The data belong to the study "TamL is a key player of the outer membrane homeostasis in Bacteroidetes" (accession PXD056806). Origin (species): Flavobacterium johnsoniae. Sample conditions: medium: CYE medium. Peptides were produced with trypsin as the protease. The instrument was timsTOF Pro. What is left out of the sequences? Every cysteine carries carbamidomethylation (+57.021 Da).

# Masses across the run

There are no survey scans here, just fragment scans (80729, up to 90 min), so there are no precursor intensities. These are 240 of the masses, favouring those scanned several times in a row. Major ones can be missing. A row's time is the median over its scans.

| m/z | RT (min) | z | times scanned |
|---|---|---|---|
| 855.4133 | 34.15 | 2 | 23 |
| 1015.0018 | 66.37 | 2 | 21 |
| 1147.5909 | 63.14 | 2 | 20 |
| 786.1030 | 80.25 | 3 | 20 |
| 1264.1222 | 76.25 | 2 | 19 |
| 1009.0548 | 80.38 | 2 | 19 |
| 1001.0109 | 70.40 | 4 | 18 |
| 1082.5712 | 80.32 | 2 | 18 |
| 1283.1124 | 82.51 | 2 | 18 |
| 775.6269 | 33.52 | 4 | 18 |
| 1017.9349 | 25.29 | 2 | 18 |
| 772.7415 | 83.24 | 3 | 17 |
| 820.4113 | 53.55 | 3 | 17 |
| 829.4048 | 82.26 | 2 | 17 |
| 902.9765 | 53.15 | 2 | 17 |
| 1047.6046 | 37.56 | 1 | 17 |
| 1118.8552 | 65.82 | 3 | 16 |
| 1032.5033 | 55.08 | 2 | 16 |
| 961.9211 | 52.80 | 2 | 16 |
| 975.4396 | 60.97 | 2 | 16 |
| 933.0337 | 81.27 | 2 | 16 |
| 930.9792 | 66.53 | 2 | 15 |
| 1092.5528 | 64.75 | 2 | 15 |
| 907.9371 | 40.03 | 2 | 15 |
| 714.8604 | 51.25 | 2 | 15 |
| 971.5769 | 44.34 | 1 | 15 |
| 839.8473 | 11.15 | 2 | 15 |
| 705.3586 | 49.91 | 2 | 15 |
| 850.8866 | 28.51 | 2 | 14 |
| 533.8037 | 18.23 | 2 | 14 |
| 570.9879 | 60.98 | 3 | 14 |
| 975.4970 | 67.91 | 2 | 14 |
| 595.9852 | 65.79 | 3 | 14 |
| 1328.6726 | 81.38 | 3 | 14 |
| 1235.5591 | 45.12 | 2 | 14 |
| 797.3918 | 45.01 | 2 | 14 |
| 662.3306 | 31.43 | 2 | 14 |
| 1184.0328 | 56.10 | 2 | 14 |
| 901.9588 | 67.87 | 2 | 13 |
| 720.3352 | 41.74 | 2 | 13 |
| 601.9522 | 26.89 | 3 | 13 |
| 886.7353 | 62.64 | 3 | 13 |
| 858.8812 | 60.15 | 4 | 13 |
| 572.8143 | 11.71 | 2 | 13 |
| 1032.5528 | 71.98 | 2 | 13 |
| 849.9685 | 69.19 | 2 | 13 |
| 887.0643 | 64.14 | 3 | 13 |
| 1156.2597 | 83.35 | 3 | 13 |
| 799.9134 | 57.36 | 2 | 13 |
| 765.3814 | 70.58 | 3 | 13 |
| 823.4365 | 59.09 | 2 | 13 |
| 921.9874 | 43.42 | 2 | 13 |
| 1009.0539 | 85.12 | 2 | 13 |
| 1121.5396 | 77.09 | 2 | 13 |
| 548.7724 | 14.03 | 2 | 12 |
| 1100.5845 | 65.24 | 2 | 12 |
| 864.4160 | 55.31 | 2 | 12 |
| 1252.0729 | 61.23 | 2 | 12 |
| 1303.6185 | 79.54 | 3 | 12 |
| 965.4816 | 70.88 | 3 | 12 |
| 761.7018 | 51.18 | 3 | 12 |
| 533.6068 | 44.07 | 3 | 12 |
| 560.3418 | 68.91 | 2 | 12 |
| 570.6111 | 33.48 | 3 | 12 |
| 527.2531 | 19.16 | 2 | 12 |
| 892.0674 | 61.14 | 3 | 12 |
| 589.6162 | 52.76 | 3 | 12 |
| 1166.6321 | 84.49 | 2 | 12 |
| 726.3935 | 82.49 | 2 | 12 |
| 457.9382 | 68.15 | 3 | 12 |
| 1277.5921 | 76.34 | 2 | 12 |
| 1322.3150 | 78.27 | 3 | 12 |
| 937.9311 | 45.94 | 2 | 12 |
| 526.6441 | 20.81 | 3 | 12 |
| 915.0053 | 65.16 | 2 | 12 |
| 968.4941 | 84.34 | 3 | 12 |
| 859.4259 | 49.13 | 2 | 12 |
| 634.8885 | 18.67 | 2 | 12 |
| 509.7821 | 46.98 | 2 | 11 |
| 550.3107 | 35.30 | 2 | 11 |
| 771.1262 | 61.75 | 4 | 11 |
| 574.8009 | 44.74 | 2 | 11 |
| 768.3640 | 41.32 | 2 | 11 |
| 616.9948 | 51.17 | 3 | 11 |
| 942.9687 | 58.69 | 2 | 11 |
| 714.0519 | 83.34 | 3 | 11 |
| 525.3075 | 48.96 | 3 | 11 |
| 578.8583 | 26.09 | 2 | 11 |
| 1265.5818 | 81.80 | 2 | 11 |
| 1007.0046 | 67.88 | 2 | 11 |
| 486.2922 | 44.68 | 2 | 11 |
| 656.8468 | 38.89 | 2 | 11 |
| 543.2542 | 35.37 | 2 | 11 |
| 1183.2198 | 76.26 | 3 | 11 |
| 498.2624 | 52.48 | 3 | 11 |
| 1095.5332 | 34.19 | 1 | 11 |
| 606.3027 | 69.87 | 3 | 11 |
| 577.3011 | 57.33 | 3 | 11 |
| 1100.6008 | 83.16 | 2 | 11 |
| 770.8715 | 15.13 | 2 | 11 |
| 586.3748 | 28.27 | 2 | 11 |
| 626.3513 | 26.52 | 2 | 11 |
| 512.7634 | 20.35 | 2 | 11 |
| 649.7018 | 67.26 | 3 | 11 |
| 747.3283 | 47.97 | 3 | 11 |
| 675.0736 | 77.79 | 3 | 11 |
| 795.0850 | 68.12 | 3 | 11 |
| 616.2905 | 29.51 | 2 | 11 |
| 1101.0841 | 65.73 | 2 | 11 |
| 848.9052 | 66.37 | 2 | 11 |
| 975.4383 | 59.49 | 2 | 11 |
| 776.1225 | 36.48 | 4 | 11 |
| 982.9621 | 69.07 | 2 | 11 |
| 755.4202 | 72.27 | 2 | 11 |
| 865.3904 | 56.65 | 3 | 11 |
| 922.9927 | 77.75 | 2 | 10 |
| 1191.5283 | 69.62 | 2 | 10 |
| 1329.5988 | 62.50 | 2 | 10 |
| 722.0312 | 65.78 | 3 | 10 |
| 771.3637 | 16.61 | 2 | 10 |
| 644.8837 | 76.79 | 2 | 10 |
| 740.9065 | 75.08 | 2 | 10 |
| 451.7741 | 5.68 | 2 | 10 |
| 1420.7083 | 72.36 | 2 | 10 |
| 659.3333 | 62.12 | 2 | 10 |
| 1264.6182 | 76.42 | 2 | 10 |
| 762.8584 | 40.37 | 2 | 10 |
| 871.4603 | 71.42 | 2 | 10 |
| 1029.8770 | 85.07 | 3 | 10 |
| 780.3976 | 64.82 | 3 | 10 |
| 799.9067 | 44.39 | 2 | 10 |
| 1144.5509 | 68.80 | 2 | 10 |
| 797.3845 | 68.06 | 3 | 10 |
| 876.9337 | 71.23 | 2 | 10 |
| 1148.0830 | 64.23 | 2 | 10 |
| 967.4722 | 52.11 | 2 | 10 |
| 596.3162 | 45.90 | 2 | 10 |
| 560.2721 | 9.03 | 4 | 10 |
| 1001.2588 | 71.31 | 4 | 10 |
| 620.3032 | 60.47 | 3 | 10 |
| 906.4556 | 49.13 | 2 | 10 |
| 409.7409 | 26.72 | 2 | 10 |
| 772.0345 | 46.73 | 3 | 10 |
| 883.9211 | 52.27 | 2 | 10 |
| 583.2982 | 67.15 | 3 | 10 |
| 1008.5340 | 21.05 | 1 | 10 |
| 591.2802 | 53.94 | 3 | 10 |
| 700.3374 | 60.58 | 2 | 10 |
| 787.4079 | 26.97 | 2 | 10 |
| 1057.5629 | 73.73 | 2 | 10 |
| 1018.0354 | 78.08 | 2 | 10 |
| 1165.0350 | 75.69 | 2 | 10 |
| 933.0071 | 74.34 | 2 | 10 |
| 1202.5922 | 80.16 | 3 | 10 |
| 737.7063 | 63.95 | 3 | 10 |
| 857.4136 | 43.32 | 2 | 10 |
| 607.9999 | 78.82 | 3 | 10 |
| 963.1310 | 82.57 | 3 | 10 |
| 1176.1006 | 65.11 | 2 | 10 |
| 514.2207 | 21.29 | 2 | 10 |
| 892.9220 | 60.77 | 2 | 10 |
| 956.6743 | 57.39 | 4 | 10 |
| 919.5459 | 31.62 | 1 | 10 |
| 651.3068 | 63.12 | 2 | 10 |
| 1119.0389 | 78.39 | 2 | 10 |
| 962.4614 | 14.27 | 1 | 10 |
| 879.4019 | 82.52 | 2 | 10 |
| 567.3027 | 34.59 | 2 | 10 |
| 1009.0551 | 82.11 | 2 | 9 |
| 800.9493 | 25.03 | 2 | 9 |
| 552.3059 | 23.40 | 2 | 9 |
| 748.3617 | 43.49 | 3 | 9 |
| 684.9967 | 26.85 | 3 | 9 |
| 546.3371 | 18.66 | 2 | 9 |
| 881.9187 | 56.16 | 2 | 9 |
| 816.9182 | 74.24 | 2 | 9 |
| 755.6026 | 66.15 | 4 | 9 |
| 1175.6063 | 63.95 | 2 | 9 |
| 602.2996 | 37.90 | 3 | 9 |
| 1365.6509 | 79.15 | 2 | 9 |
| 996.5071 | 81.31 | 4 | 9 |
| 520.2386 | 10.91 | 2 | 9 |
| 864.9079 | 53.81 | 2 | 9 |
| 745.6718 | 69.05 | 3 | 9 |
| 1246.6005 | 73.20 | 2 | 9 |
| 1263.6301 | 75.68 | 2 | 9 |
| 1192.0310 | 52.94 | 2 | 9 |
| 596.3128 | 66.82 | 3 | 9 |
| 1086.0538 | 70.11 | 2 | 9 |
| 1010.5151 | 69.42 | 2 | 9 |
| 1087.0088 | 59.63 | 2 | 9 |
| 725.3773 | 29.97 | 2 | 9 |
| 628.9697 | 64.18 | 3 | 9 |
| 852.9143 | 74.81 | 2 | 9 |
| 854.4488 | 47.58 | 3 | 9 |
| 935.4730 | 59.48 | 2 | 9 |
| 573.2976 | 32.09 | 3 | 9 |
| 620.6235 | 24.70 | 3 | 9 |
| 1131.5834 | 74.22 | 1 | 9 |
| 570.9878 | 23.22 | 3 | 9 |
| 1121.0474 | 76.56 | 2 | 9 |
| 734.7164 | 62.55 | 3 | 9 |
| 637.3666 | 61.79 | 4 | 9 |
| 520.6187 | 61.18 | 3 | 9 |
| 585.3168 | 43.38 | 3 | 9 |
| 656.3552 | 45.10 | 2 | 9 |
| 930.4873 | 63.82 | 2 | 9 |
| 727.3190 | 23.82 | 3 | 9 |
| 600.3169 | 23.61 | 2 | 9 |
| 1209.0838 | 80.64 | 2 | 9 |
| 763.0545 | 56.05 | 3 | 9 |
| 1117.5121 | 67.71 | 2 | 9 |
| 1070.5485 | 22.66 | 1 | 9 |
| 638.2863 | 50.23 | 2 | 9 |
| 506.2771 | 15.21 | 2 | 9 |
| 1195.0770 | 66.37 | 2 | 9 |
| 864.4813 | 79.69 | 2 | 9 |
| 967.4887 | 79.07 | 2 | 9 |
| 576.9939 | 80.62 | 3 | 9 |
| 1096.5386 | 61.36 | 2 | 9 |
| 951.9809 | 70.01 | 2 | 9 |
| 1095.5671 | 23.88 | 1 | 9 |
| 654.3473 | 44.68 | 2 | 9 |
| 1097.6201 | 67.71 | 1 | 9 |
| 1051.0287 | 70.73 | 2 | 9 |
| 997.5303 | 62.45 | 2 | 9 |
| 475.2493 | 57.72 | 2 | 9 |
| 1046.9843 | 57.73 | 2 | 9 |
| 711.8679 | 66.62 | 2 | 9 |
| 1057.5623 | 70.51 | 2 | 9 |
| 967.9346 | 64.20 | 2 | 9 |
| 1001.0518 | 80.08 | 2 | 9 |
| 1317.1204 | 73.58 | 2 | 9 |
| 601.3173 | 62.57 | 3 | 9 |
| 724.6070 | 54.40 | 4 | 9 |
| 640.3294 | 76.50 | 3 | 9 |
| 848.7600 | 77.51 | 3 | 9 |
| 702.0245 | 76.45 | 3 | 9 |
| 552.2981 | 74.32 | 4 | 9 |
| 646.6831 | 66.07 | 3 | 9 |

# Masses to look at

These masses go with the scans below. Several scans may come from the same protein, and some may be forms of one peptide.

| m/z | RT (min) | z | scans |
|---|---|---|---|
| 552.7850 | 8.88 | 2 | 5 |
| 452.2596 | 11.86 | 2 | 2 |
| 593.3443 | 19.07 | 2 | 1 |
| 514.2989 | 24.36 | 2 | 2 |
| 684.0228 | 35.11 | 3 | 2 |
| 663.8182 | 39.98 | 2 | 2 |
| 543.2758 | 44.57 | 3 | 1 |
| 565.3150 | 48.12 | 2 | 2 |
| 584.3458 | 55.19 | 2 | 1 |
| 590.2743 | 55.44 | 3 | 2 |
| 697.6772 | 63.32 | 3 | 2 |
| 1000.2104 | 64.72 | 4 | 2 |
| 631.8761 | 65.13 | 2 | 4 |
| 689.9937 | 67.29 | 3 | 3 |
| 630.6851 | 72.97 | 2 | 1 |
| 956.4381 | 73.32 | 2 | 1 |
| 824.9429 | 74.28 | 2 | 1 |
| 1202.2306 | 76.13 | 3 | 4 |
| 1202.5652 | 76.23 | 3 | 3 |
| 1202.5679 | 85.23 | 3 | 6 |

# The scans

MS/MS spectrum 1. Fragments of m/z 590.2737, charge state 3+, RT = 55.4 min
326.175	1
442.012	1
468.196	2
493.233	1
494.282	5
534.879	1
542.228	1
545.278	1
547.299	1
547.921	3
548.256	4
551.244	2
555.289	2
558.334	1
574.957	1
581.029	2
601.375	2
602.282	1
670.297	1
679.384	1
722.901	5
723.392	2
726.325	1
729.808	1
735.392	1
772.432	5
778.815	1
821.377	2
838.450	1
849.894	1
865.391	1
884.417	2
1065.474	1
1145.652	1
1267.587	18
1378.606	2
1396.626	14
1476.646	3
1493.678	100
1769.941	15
Ion assignments:
* 494.282 = y3 +YRR
* 1267.587 = y10
* 1396.626 = y11 +E
* 1493.678 = y12 +P
* 865.391 = y6-NH3
* 1065.474 = y8-NH3
* 1378.606 = y11-H2O
* 1476.646 = y12-NH3
Putative peptide: AGFPEGQEAWSDYRR, probability 90%

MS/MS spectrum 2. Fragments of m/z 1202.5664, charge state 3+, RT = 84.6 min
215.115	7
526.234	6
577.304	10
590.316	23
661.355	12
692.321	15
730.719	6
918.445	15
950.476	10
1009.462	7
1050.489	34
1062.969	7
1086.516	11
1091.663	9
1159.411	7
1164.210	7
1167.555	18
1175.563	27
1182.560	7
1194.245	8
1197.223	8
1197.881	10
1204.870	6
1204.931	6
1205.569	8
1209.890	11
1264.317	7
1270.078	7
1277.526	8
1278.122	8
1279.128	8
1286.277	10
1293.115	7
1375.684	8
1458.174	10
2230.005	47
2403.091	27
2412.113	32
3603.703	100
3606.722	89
Ion assignments:
* 590.316 = y5
* 661.355 = y6 +A
* 918.445 = y9 +DAA
* 1175.563 = y11 +AW
* 1375.684 = y13 +TV
* 1278.122 = y24(2+)
* 577.304 = b6
* 692.321 = b7 +D
* 1050.489 = b10 +PNF
* 2230.005 = b21
* 1086.516 = y10-H2O
* 2412.113 = b23-H2O
Putative peptide: TAAAYVDPNFPENNSDPVNNVTVAWDAAATNEVK via the M+1 peak, probability 40% or TAAAYVDPNFPENNSDPVNN[Deamidated]VTVAWDAAATNEVK, probability 10% or TAAAYVDPNFPENNSDPVN[Deamidated]NVTVAWDAAATNEVK, probability 10% or none of these, probability 40%

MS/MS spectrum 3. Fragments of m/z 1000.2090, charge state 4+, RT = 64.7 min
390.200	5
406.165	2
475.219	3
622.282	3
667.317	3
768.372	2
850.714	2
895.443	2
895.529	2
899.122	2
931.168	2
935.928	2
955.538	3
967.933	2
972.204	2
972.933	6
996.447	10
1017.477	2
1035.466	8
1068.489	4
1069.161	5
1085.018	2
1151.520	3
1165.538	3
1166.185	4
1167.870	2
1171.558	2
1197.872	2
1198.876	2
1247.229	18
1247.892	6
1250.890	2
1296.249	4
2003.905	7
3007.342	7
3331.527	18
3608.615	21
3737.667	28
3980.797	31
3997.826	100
Ion assignments:
* 1035.466 = y26(3+)
* 1068.489 = y27(3+) +V
* 3331.527 = y28 +Q
* 390.200 = b3 +LFE
* 667.317 = b5 +NY
* 1165.538 = b29(3+)
* 3608.615 = b30 +N
* 3737.667 = b31 +E
* 3997.826 = p
Putative peptide: LFENYQVVDLNTETKENETHCTGAFFYDKNENK, probability 60% or none of these, probability 40%

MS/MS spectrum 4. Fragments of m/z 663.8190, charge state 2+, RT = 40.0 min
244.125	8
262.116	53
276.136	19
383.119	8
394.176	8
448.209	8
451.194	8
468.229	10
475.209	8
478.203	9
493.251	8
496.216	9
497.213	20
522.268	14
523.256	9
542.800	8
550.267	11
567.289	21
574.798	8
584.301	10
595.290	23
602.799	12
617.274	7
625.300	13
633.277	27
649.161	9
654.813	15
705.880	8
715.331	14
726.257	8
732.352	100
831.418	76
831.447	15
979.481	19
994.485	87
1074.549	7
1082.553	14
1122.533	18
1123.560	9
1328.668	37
Ion assignments:
* 633.277 = y5
* 732.352 = y6 +V
* 831.418 = y7 +V
* 994.485 = y8 +Y
* 1122.533 = y10 +GA
* 262.116 = b3 +GFG
* 496.216 = b5 +AY
* 595.290 = b6 +V
* 715.331 = y6-NH3
* 478.203 = b5-H2O
* 567.289 = a6
* 654.813 = p-H2O(2+)
* 276.136 = internal FGA
Putative peptide: GFGAYVVNEDQK, probability 99%

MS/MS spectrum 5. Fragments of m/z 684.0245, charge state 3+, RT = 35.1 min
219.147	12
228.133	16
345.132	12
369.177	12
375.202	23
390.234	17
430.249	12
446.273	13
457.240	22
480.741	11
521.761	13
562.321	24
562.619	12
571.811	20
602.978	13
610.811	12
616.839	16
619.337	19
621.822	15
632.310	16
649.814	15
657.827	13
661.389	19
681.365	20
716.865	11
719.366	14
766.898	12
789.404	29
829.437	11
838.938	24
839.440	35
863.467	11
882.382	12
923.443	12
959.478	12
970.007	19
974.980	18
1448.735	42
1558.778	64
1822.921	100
Ion assignments:
* 390.234 = y4
* 562.321 = y6 +AT
* 661.389 = y7 +V
* 616.839 = y14(2+)
* 681.365 = y15(2+) +E
* 1448.735 = y16 +S
* 1822.921 = y19 +FVQ
* 228.133 = b2 +IN
* 375.202 = b3 +F
* 959.478 = y11-NH3
* 1558.778 = y17-H2O
* 829.437 = y18-H2O(2+)
* 457.240 = b4-NH3
* 657.827 = b13-H2O(2+)
Putative peptide: INFVQSEKAGNSGGVATGVSK, probability 90%

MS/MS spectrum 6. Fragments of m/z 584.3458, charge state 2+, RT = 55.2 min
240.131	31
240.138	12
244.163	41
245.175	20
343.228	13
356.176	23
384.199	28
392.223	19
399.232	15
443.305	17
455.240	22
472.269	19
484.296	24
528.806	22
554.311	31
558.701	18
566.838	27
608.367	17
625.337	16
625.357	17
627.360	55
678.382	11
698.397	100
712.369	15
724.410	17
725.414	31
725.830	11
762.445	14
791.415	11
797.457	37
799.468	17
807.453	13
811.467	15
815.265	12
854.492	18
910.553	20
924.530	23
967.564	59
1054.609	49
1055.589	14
Ion assignments:
* 244.163 = y2 +PK
* 343.228 = y3 +V
* 627.360 = y5 +HF
* 698.397 = y6 +A
* 797.457 = y7 +V
* 399.232 = y7(2+)
* 910.553 = y8 +I
* 967.564 = y9 +G
* 484.296 = y9(2+)
* 1054.609 = y10 +S
* 678.382 = b7
* 924.530 = b9 +FV
* 240.131 = b3-H2O
* 807.453 = b8-H2O
* 384.199 = internal HFV
* 455.240 = internal VAHF
Putative peptide: LSGIVAHFVPK, probability 99%

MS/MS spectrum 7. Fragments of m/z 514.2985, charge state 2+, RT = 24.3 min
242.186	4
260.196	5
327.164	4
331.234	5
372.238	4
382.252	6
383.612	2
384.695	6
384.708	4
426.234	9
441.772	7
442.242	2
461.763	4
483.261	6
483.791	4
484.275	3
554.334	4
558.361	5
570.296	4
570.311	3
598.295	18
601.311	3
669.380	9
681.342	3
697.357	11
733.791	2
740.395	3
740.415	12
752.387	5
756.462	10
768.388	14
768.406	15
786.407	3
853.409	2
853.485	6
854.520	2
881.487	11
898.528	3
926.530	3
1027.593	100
Ion assignments: none made
Putative peptide: unknown

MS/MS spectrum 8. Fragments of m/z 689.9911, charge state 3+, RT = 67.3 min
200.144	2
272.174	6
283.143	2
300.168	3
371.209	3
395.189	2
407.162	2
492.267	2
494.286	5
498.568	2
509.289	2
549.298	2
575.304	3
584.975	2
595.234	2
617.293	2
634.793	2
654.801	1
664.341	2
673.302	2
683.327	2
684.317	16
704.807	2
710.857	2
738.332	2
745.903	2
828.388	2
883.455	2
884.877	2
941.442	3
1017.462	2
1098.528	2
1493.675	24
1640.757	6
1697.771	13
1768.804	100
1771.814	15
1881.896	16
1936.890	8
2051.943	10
Ion assignments:
* 494.286 = y3 +YRR
* 1493.675 = y12
* 1640.757 = y13 +F
* 1697.771 = y14 +G
* 1768.804 = y15 +A
* 1881.896 = y16 +I
* 941.442 = y16(2+)
* 300.168 = b2 +WI
* 371.209 = b3 +A
* 575.304 = b5 +GF
* 738.332 = y12-H2O(2+)
* 272.174 = a2
* 684.317 = p-NH3(3+)
Putative peptide: WIAGFPEGQEAWSDYRR, probability 90%

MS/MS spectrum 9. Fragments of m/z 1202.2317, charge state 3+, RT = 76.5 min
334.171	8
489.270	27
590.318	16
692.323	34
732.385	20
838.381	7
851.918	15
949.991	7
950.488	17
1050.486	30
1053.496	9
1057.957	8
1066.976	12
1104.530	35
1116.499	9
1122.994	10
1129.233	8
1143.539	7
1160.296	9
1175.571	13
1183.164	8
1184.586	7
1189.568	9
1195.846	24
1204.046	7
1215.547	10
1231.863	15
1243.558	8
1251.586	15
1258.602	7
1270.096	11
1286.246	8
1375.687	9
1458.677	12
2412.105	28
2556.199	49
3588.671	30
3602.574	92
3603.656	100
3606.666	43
Ion assignments:
* 489.270 = y4
* 590.318 = y5 +T
* 732.385 = y7 +AA
* 1104.530 = y10 +WDA
* 1175.571 = y11 +A
* 1375.687 = y13 +TV
* 851.918 = y16(2+) +NNV
* 949.991 = y18(2+) +PV
* 692.323 = b7
* 1050.486 = b10 +PNF
* 2412.105 = b23-H2O
Putative peptide: TAAAYVDPNFPENNSDPVNNVTVAWDAAATNEVK, probability 90%

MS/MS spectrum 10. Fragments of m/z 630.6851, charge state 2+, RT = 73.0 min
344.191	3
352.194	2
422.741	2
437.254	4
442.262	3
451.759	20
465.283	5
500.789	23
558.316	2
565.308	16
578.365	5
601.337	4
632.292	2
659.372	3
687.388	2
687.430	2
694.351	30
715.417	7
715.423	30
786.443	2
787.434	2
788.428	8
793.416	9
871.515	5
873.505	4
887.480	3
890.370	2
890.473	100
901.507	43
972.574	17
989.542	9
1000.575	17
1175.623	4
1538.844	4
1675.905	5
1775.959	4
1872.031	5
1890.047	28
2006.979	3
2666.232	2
Ion assignments: none made
Putative peptide: no reliable match

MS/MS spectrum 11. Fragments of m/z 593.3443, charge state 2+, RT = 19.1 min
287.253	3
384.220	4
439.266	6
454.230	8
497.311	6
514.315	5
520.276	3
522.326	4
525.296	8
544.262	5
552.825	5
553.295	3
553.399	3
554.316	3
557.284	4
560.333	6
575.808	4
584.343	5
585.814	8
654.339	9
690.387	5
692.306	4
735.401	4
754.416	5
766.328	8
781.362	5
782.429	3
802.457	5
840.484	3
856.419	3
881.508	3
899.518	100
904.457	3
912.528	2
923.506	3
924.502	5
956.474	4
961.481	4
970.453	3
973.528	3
Ion assignments:
* 560.333 = y5
* 802.457 = y7 +LE
* 899.518 = y8 +P
* 514.315 = y9(2+) +K
* 384.220 = b4
* 497.311 = b5 +L
* 881.508 = y8-H2O
* 584.343 = p-H2O(2+)
* 454.230 = internal PLEN
* 553.295 = internal PLENV
* 654.339 = internal PLENVT
Putative peptide: TGKPLENVTVK, probability 99%

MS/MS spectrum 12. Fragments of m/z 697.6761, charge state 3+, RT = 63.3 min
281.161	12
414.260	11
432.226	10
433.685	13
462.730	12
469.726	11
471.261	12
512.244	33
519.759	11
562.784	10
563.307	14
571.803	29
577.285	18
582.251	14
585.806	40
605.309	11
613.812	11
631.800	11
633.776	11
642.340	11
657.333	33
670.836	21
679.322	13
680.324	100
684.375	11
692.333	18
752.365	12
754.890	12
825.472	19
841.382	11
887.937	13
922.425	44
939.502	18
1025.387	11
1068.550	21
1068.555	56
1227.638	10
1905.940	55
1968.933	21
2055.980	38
Ion assignments:
* 680.324 = y6
* 922.425 = y9 +GNA
* 512.244 = y10(2+) +T
* 633.776 = y12(2+) +NE
* 1905.940 = y17
* 825.472 = b7
* 939.502 = b8 +N
* 1068.550 = b9 +E
* 613.812 = b11(2+) +TG
* 670.836 = b12(2+) +N
* 887.937 = y16-H2O(2+)
* 281.161 = b3-H2O
* 605.309 = b11-NH3(2+)
Putative peptide: NAILHYINETGNADFVDGK, probability 90%

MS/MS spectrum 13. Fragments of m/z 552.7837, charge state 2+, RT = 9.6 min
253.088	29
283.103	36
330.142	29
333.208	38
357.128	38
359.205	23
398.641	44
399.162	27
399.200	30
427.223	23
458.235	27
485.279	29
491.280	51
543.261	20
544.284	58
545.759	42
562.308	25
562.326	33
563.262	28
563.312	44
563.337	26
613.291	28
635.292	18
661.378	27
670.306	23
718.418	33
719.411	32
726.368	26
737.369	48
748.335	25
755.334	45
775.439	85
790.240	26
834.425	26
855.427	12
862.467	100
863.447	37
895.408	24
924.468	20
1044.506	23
Ion assignments:
* 333.208 = y3 +VSK
* 491.280 = y5 +TG
* 562.326 = y6 +A
* 661.378 = y7 +V
* 718.418 = y8 +G
* 775.439 = y9 +G
* 862.467 = y10 +S
* 330.142 = b4
* 543.261 = b7 +GGV
* 755.334 = b10-NH3
Putative peptide: AGNSGGVATGVSK, probability 99%

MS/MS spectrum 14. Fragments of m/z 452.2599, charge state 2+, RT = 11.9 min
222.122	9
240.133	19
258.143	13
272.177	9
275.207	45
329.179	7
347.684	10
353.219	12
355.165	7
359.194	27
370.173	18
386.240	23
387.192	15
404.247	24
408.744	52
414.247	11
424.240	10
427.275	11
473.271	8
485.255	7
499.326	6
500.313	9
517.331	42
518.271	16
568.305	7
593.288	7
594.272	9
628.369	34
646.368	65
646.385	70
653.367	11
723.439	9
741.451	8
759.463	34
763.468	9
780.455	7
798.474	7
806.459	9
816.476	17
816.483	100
Ion assignments:
* 275.207 = y2 +KK
* 404.247 = y3 +E
* 517.331 = y4 +I
* 646.385 = y5 +E
* 759.463 = y6 +L
* 816.483 = y7 +G
* 408.744 = y7(2+)
* 258.143 = b3 +SGL
* 387.192 = b4 +E
* 386.240 = y3-H2O
* 499.326 = y4-H2O
* 500.313 = y4-NH3
* 628.369 = y5-H2O
* 741.451 = y6-H2O
* 798.474 = y7-H2O
* 240.133 = b3-H2O
* 359.194 = a4
Putative peptide: SGLEIEKK, probability 99%

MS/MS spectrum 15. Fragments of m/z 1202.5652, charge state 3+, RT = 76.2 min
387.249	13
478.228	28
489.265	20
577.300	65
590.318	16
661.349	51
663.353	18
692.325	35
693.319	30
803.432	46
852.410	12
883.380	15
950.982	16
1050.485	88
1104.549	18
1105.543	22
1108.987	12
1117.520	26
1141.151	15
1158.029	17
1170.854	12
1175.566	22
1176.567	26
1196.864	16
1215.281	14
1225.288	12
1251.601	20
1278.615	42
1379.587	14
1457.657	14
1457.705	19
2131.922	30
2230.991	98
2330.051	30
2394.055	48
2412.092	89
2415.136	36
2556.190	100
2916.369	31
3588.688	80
Compared with scan 9, the neutral mass is about 1.00 Da heavier. Recurring here: that scan's b7, b10, y4, y5, y10 and y11. Shifted by that mass, divided by the ion's charge: scan 9's y16(2+) to 852.410.
Ion assignments:
* 489.265 = y4
* 590.318 = y5 +T
* 661.349 = y6 +A
* 803.432 = y8 +AA
* 1104.549 = y10 +WD
* 1175.566 = y11 +A
* 852.410 = y16(2+)
* 2330.051 = y22
* 2556.190 = y24 +PE
* 1278.615 = y24(2+)
* 1457.657 = y27(2+) +PNF
* 478.228 = b5
* 577.300 = b6 +V
* 692.325 = b7 +D
* 1050.485 = b10 +PNF
* 2131.922 = b20
* 2230.991 = b21 +V
* 1457.705 = y14-NH3
* 1196.864 = p-NH3(3+)
* 1176.567 = y11+i
Putative peptide: TAAAYVDPNFPENNSDPVNN[Deamidated]VTVAWDAAATNEVK, probability 50% or TAAAYVDPNFPENNSDPVN[Deamidated]NVTVAWDAAATNEVK, probability 25% or none of these, probability 25%

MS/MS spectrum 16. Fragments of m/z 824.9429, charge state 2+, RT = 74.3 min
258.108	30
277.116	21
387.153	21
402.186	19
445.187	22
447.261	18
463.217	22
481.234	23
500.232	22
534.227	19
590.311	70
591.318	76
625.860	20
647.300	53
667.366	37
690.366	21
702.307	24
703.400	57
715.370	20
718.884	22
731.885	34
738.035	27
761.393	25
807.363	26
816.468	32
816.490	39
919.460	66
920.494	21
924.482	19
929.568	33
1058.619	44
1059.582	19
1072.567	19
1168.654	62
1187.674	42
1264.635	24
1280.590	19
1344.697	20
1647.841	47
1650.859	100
Ion assignments:
* 590.311 = y5
* 703.400 = y6 +L
* 816.490 = y7 +L
* 929.568 = y8 +L
* 1058.619 = y9 +E
* 731.885 = y12(2+) +FEQ
* 463.217 = b4
* 1059.582 = b9
* 1168.654 = y10-H2O
* 702.307 = b6-H2O
* 387.153 = internal EQE
Putative peptide: SVFEQELLLSQDLK, probability 50% or SVFEQELLISQDLK, probability 50%

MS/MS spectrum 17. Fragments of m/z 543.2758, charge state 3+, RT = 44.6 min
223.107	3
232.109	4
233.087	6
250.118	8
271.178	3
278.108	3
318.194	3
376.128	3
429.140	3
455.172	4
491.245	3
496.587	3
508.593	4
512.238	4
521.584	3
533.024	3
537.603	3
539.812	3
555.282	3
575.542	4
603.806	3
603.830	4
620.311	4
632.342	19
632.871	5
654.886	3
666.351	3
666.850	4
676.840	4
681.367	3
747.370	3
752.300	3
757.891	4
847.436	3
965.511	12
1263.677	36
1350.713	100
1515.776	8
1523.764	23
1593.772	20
Ion assignments:
* 965.511 = y8
* 539.812 = y9(2+) +I
* 603.830 = y11(2+) +GA
* 1263.677 = y12 +G
* 632.342 = y12(2+)
* 1350.713 = y13 +S
* 278.108 = b2 +NY
* 847.436 = y7-NH3
* 666.850 = y13-H2O(2+)
* 250.118 = a2
* 537.603 = p-NH3(3+)
Putative peptide: NYSGGAITTEFGVRR, probability 90%

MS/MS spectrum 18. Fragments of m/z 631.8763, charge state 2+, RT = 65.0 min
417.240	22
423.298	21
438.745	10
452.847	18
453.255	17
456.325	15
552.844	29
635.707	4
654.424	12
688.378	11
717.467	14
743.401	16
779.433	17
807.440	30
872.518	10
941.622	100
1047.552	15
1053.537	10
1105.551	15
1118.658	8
Ion assignments:
* 456.325 = y4
* 941.622 = y8
* 552.844 = y9(2+) +Y
* 807.440 = b7
Putative peptide: TGYPKLFPVLK, probability 90%

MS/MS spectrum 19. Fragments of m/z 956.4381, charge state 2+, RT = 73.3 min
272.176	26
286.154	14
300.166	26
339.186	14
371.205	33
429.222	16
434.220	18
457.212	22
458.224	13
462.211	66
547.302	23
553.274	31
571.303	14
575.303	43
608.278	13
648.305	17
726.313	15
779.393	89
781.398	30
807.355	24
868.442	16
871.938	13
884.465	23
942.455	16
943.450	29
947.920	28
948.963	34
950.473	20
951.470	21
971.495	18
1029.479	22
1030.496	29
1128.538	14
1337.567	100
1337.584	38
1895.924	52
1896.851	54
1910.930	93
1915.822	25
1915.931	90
Relative to scan 8, this peptide measures about 156.09 Da lighter. Shared peaks include scan 8's b2, b3 and b5. Moved by the same mass: that scan's y12 to 1337.584 (y11 here).
Ion assignments:
* 726.313 = y5
* 1337.584 = y11
* 300.166 = b2 +WI
* 371.205 = b3 +A
* 575.303 = b5 +GF
* 272.176 = a2
* 547.302 = a5
* 947.920 = p-NH3(2+)
Putative peptide: WIAGFPEGQEAWSDYR, probability 90%

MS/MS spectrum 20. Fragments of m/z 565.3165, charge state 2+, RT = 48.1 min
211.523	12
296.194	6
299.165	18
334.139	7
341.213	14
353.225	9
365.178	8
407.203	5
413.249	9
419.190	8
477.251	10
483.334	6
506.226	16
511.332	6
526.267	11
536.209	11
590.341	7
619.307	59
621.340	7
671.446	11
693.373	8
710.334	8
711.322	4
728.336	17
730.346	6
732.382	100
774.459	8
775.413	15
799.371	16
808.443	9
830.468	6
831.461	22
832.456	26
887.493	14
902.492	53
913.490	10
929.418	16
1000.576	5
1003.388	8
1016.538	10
Ion assignments:
* 419.190 = y3 +DER
* 506.226 = y4 +S
* 619.307 = y5 +L
* 732.382 = y6 +L
* 831.461 = y7 +V
* 902.492 = y8 +A
* 1016.538 = y9 +N
* 299.165 = b3 +LNA
* 511.332 = b5 +VL
* 808.443 = b8-H2O
* 483.334 = a5
Putative peptide: LNAVLLSDER, probability 99%

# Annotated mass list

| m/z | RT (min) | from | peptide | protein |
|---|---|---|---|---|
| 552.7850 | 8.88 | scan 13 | AGNSGGVATGVSK | RagB/SusD domain protein (A5FB66) |
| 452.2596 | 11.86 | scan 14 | SGLEIEKK | L-aspartate oxidase (A0A1M5TTA7) |
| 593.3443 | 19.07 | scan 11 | TGKPLENVTVK | Alpha-2-macroglobulin domain protein (A5FMW7) |
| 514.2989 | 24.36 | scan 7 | unlabelled | - |
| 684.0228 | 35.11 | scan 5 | INFVQSEKAGNSGGVATGVSK | RagB/SusD domain protein (A5FB66) |
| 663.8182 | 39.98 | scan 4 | GFGAYVVNEDQK | L-aspartate oxidase (A0A1M5TTA7) |
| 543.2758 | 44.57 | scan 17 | NYSGGAITTEFGVRR | RagB/SusD domain protein (A5FB66) |
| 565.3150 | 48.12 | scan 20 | LNAVLLSDER | Lnb N-terminal periplasmic domain-containing protein (A5FN95) |
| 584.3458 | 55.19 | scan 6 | LSGIVAHFVPK | GH3 auxin-responsive promoter (A0A1M5HMD0) |
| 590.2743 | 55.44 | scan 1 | AGFPEGQEAWSDYRR | RagB/SusD domain protein (A5FB66) |
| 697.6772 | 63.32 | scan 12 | NAILHYINETGNADFVDGK | GH3 auxin-responsive promoter (A0A1M5HMD0) |
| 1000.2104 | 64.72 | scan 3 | LFENYQVVDLNTETKENETHCTGAFFYDKNENK (uncertain) | L-aspartate oxidase (A0A1M5TTA7), if the peptide is right |
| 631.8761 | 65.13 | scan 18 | TGYPKLFPVLK | RagB/SusD domain protein (A5FB66) |
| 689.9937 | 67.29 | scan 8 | WIAGFPEGQEAWSDYRR | RagB/SusD domain protein (A5FB66) |
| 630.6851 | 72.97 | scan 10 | unlabelled | - |
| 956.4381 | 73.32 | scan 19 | WIAGFPEGQEAWSDYR | RagB/SusD domain protein (A5FB66) |
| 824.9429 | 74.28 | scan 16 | SVFEQELLLSQDLK (I or L uncertain) | Lnb N-terminal periplasmic domain-containing protein (A5FN95) |
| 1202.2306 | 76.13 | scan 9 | TAAAYVDPNFPENNSDPVNNVTVAWDAAATNEVK | RagB/SusD domain protein (A5FB66) |
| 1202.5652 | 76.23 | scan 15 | TAAAYVDPNFPENNSDPVNN[Deamidated]VTVAWDAAATNEVK (uncertain) | RagB/SusD domain protein (A5FB66), if the peptide is right |
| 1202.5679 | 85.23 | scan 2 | TAAAYVDPNFPENNSDPVNNVTVAWDAAATNEVK via the M+1 peak (only a guess) | RagB/SusD domain protein (A5FB66), if the peptide is right |

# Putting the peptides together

- Scans 1, 5, 8, 9, 13, 17, 18 and 19: 8 peptides of RagB/SusD domain protein (Fjoh_4558, A5FB66). These scans cover residues 401-434 and 443-506 of its 526 residues. Scans 2 and 15 may belong here too.
- Scans 4 and 14: 2 peptides of L-aspartate oxidase (SAMN05444388_11231, A0A1M5TTA7). These scans cover residues 131-138 and 257-268 of its 507 residues. Scan 3 may belong here too.
- Scans 6 and 12: 2 peptides of GH3 auxin-responsive promoter (SAMN05444388_101920, A0A1M5HMD0). These scans cover residues 125-143 and 164-174 of its 494 residues.
- Scans 16 and 20: 2 peptides of Lnb N-terminal periplasmic domain-containing protein (Fjoh_0289, A5FN95). These scans cover residues 111-124 and 131-140 of its 379 residues.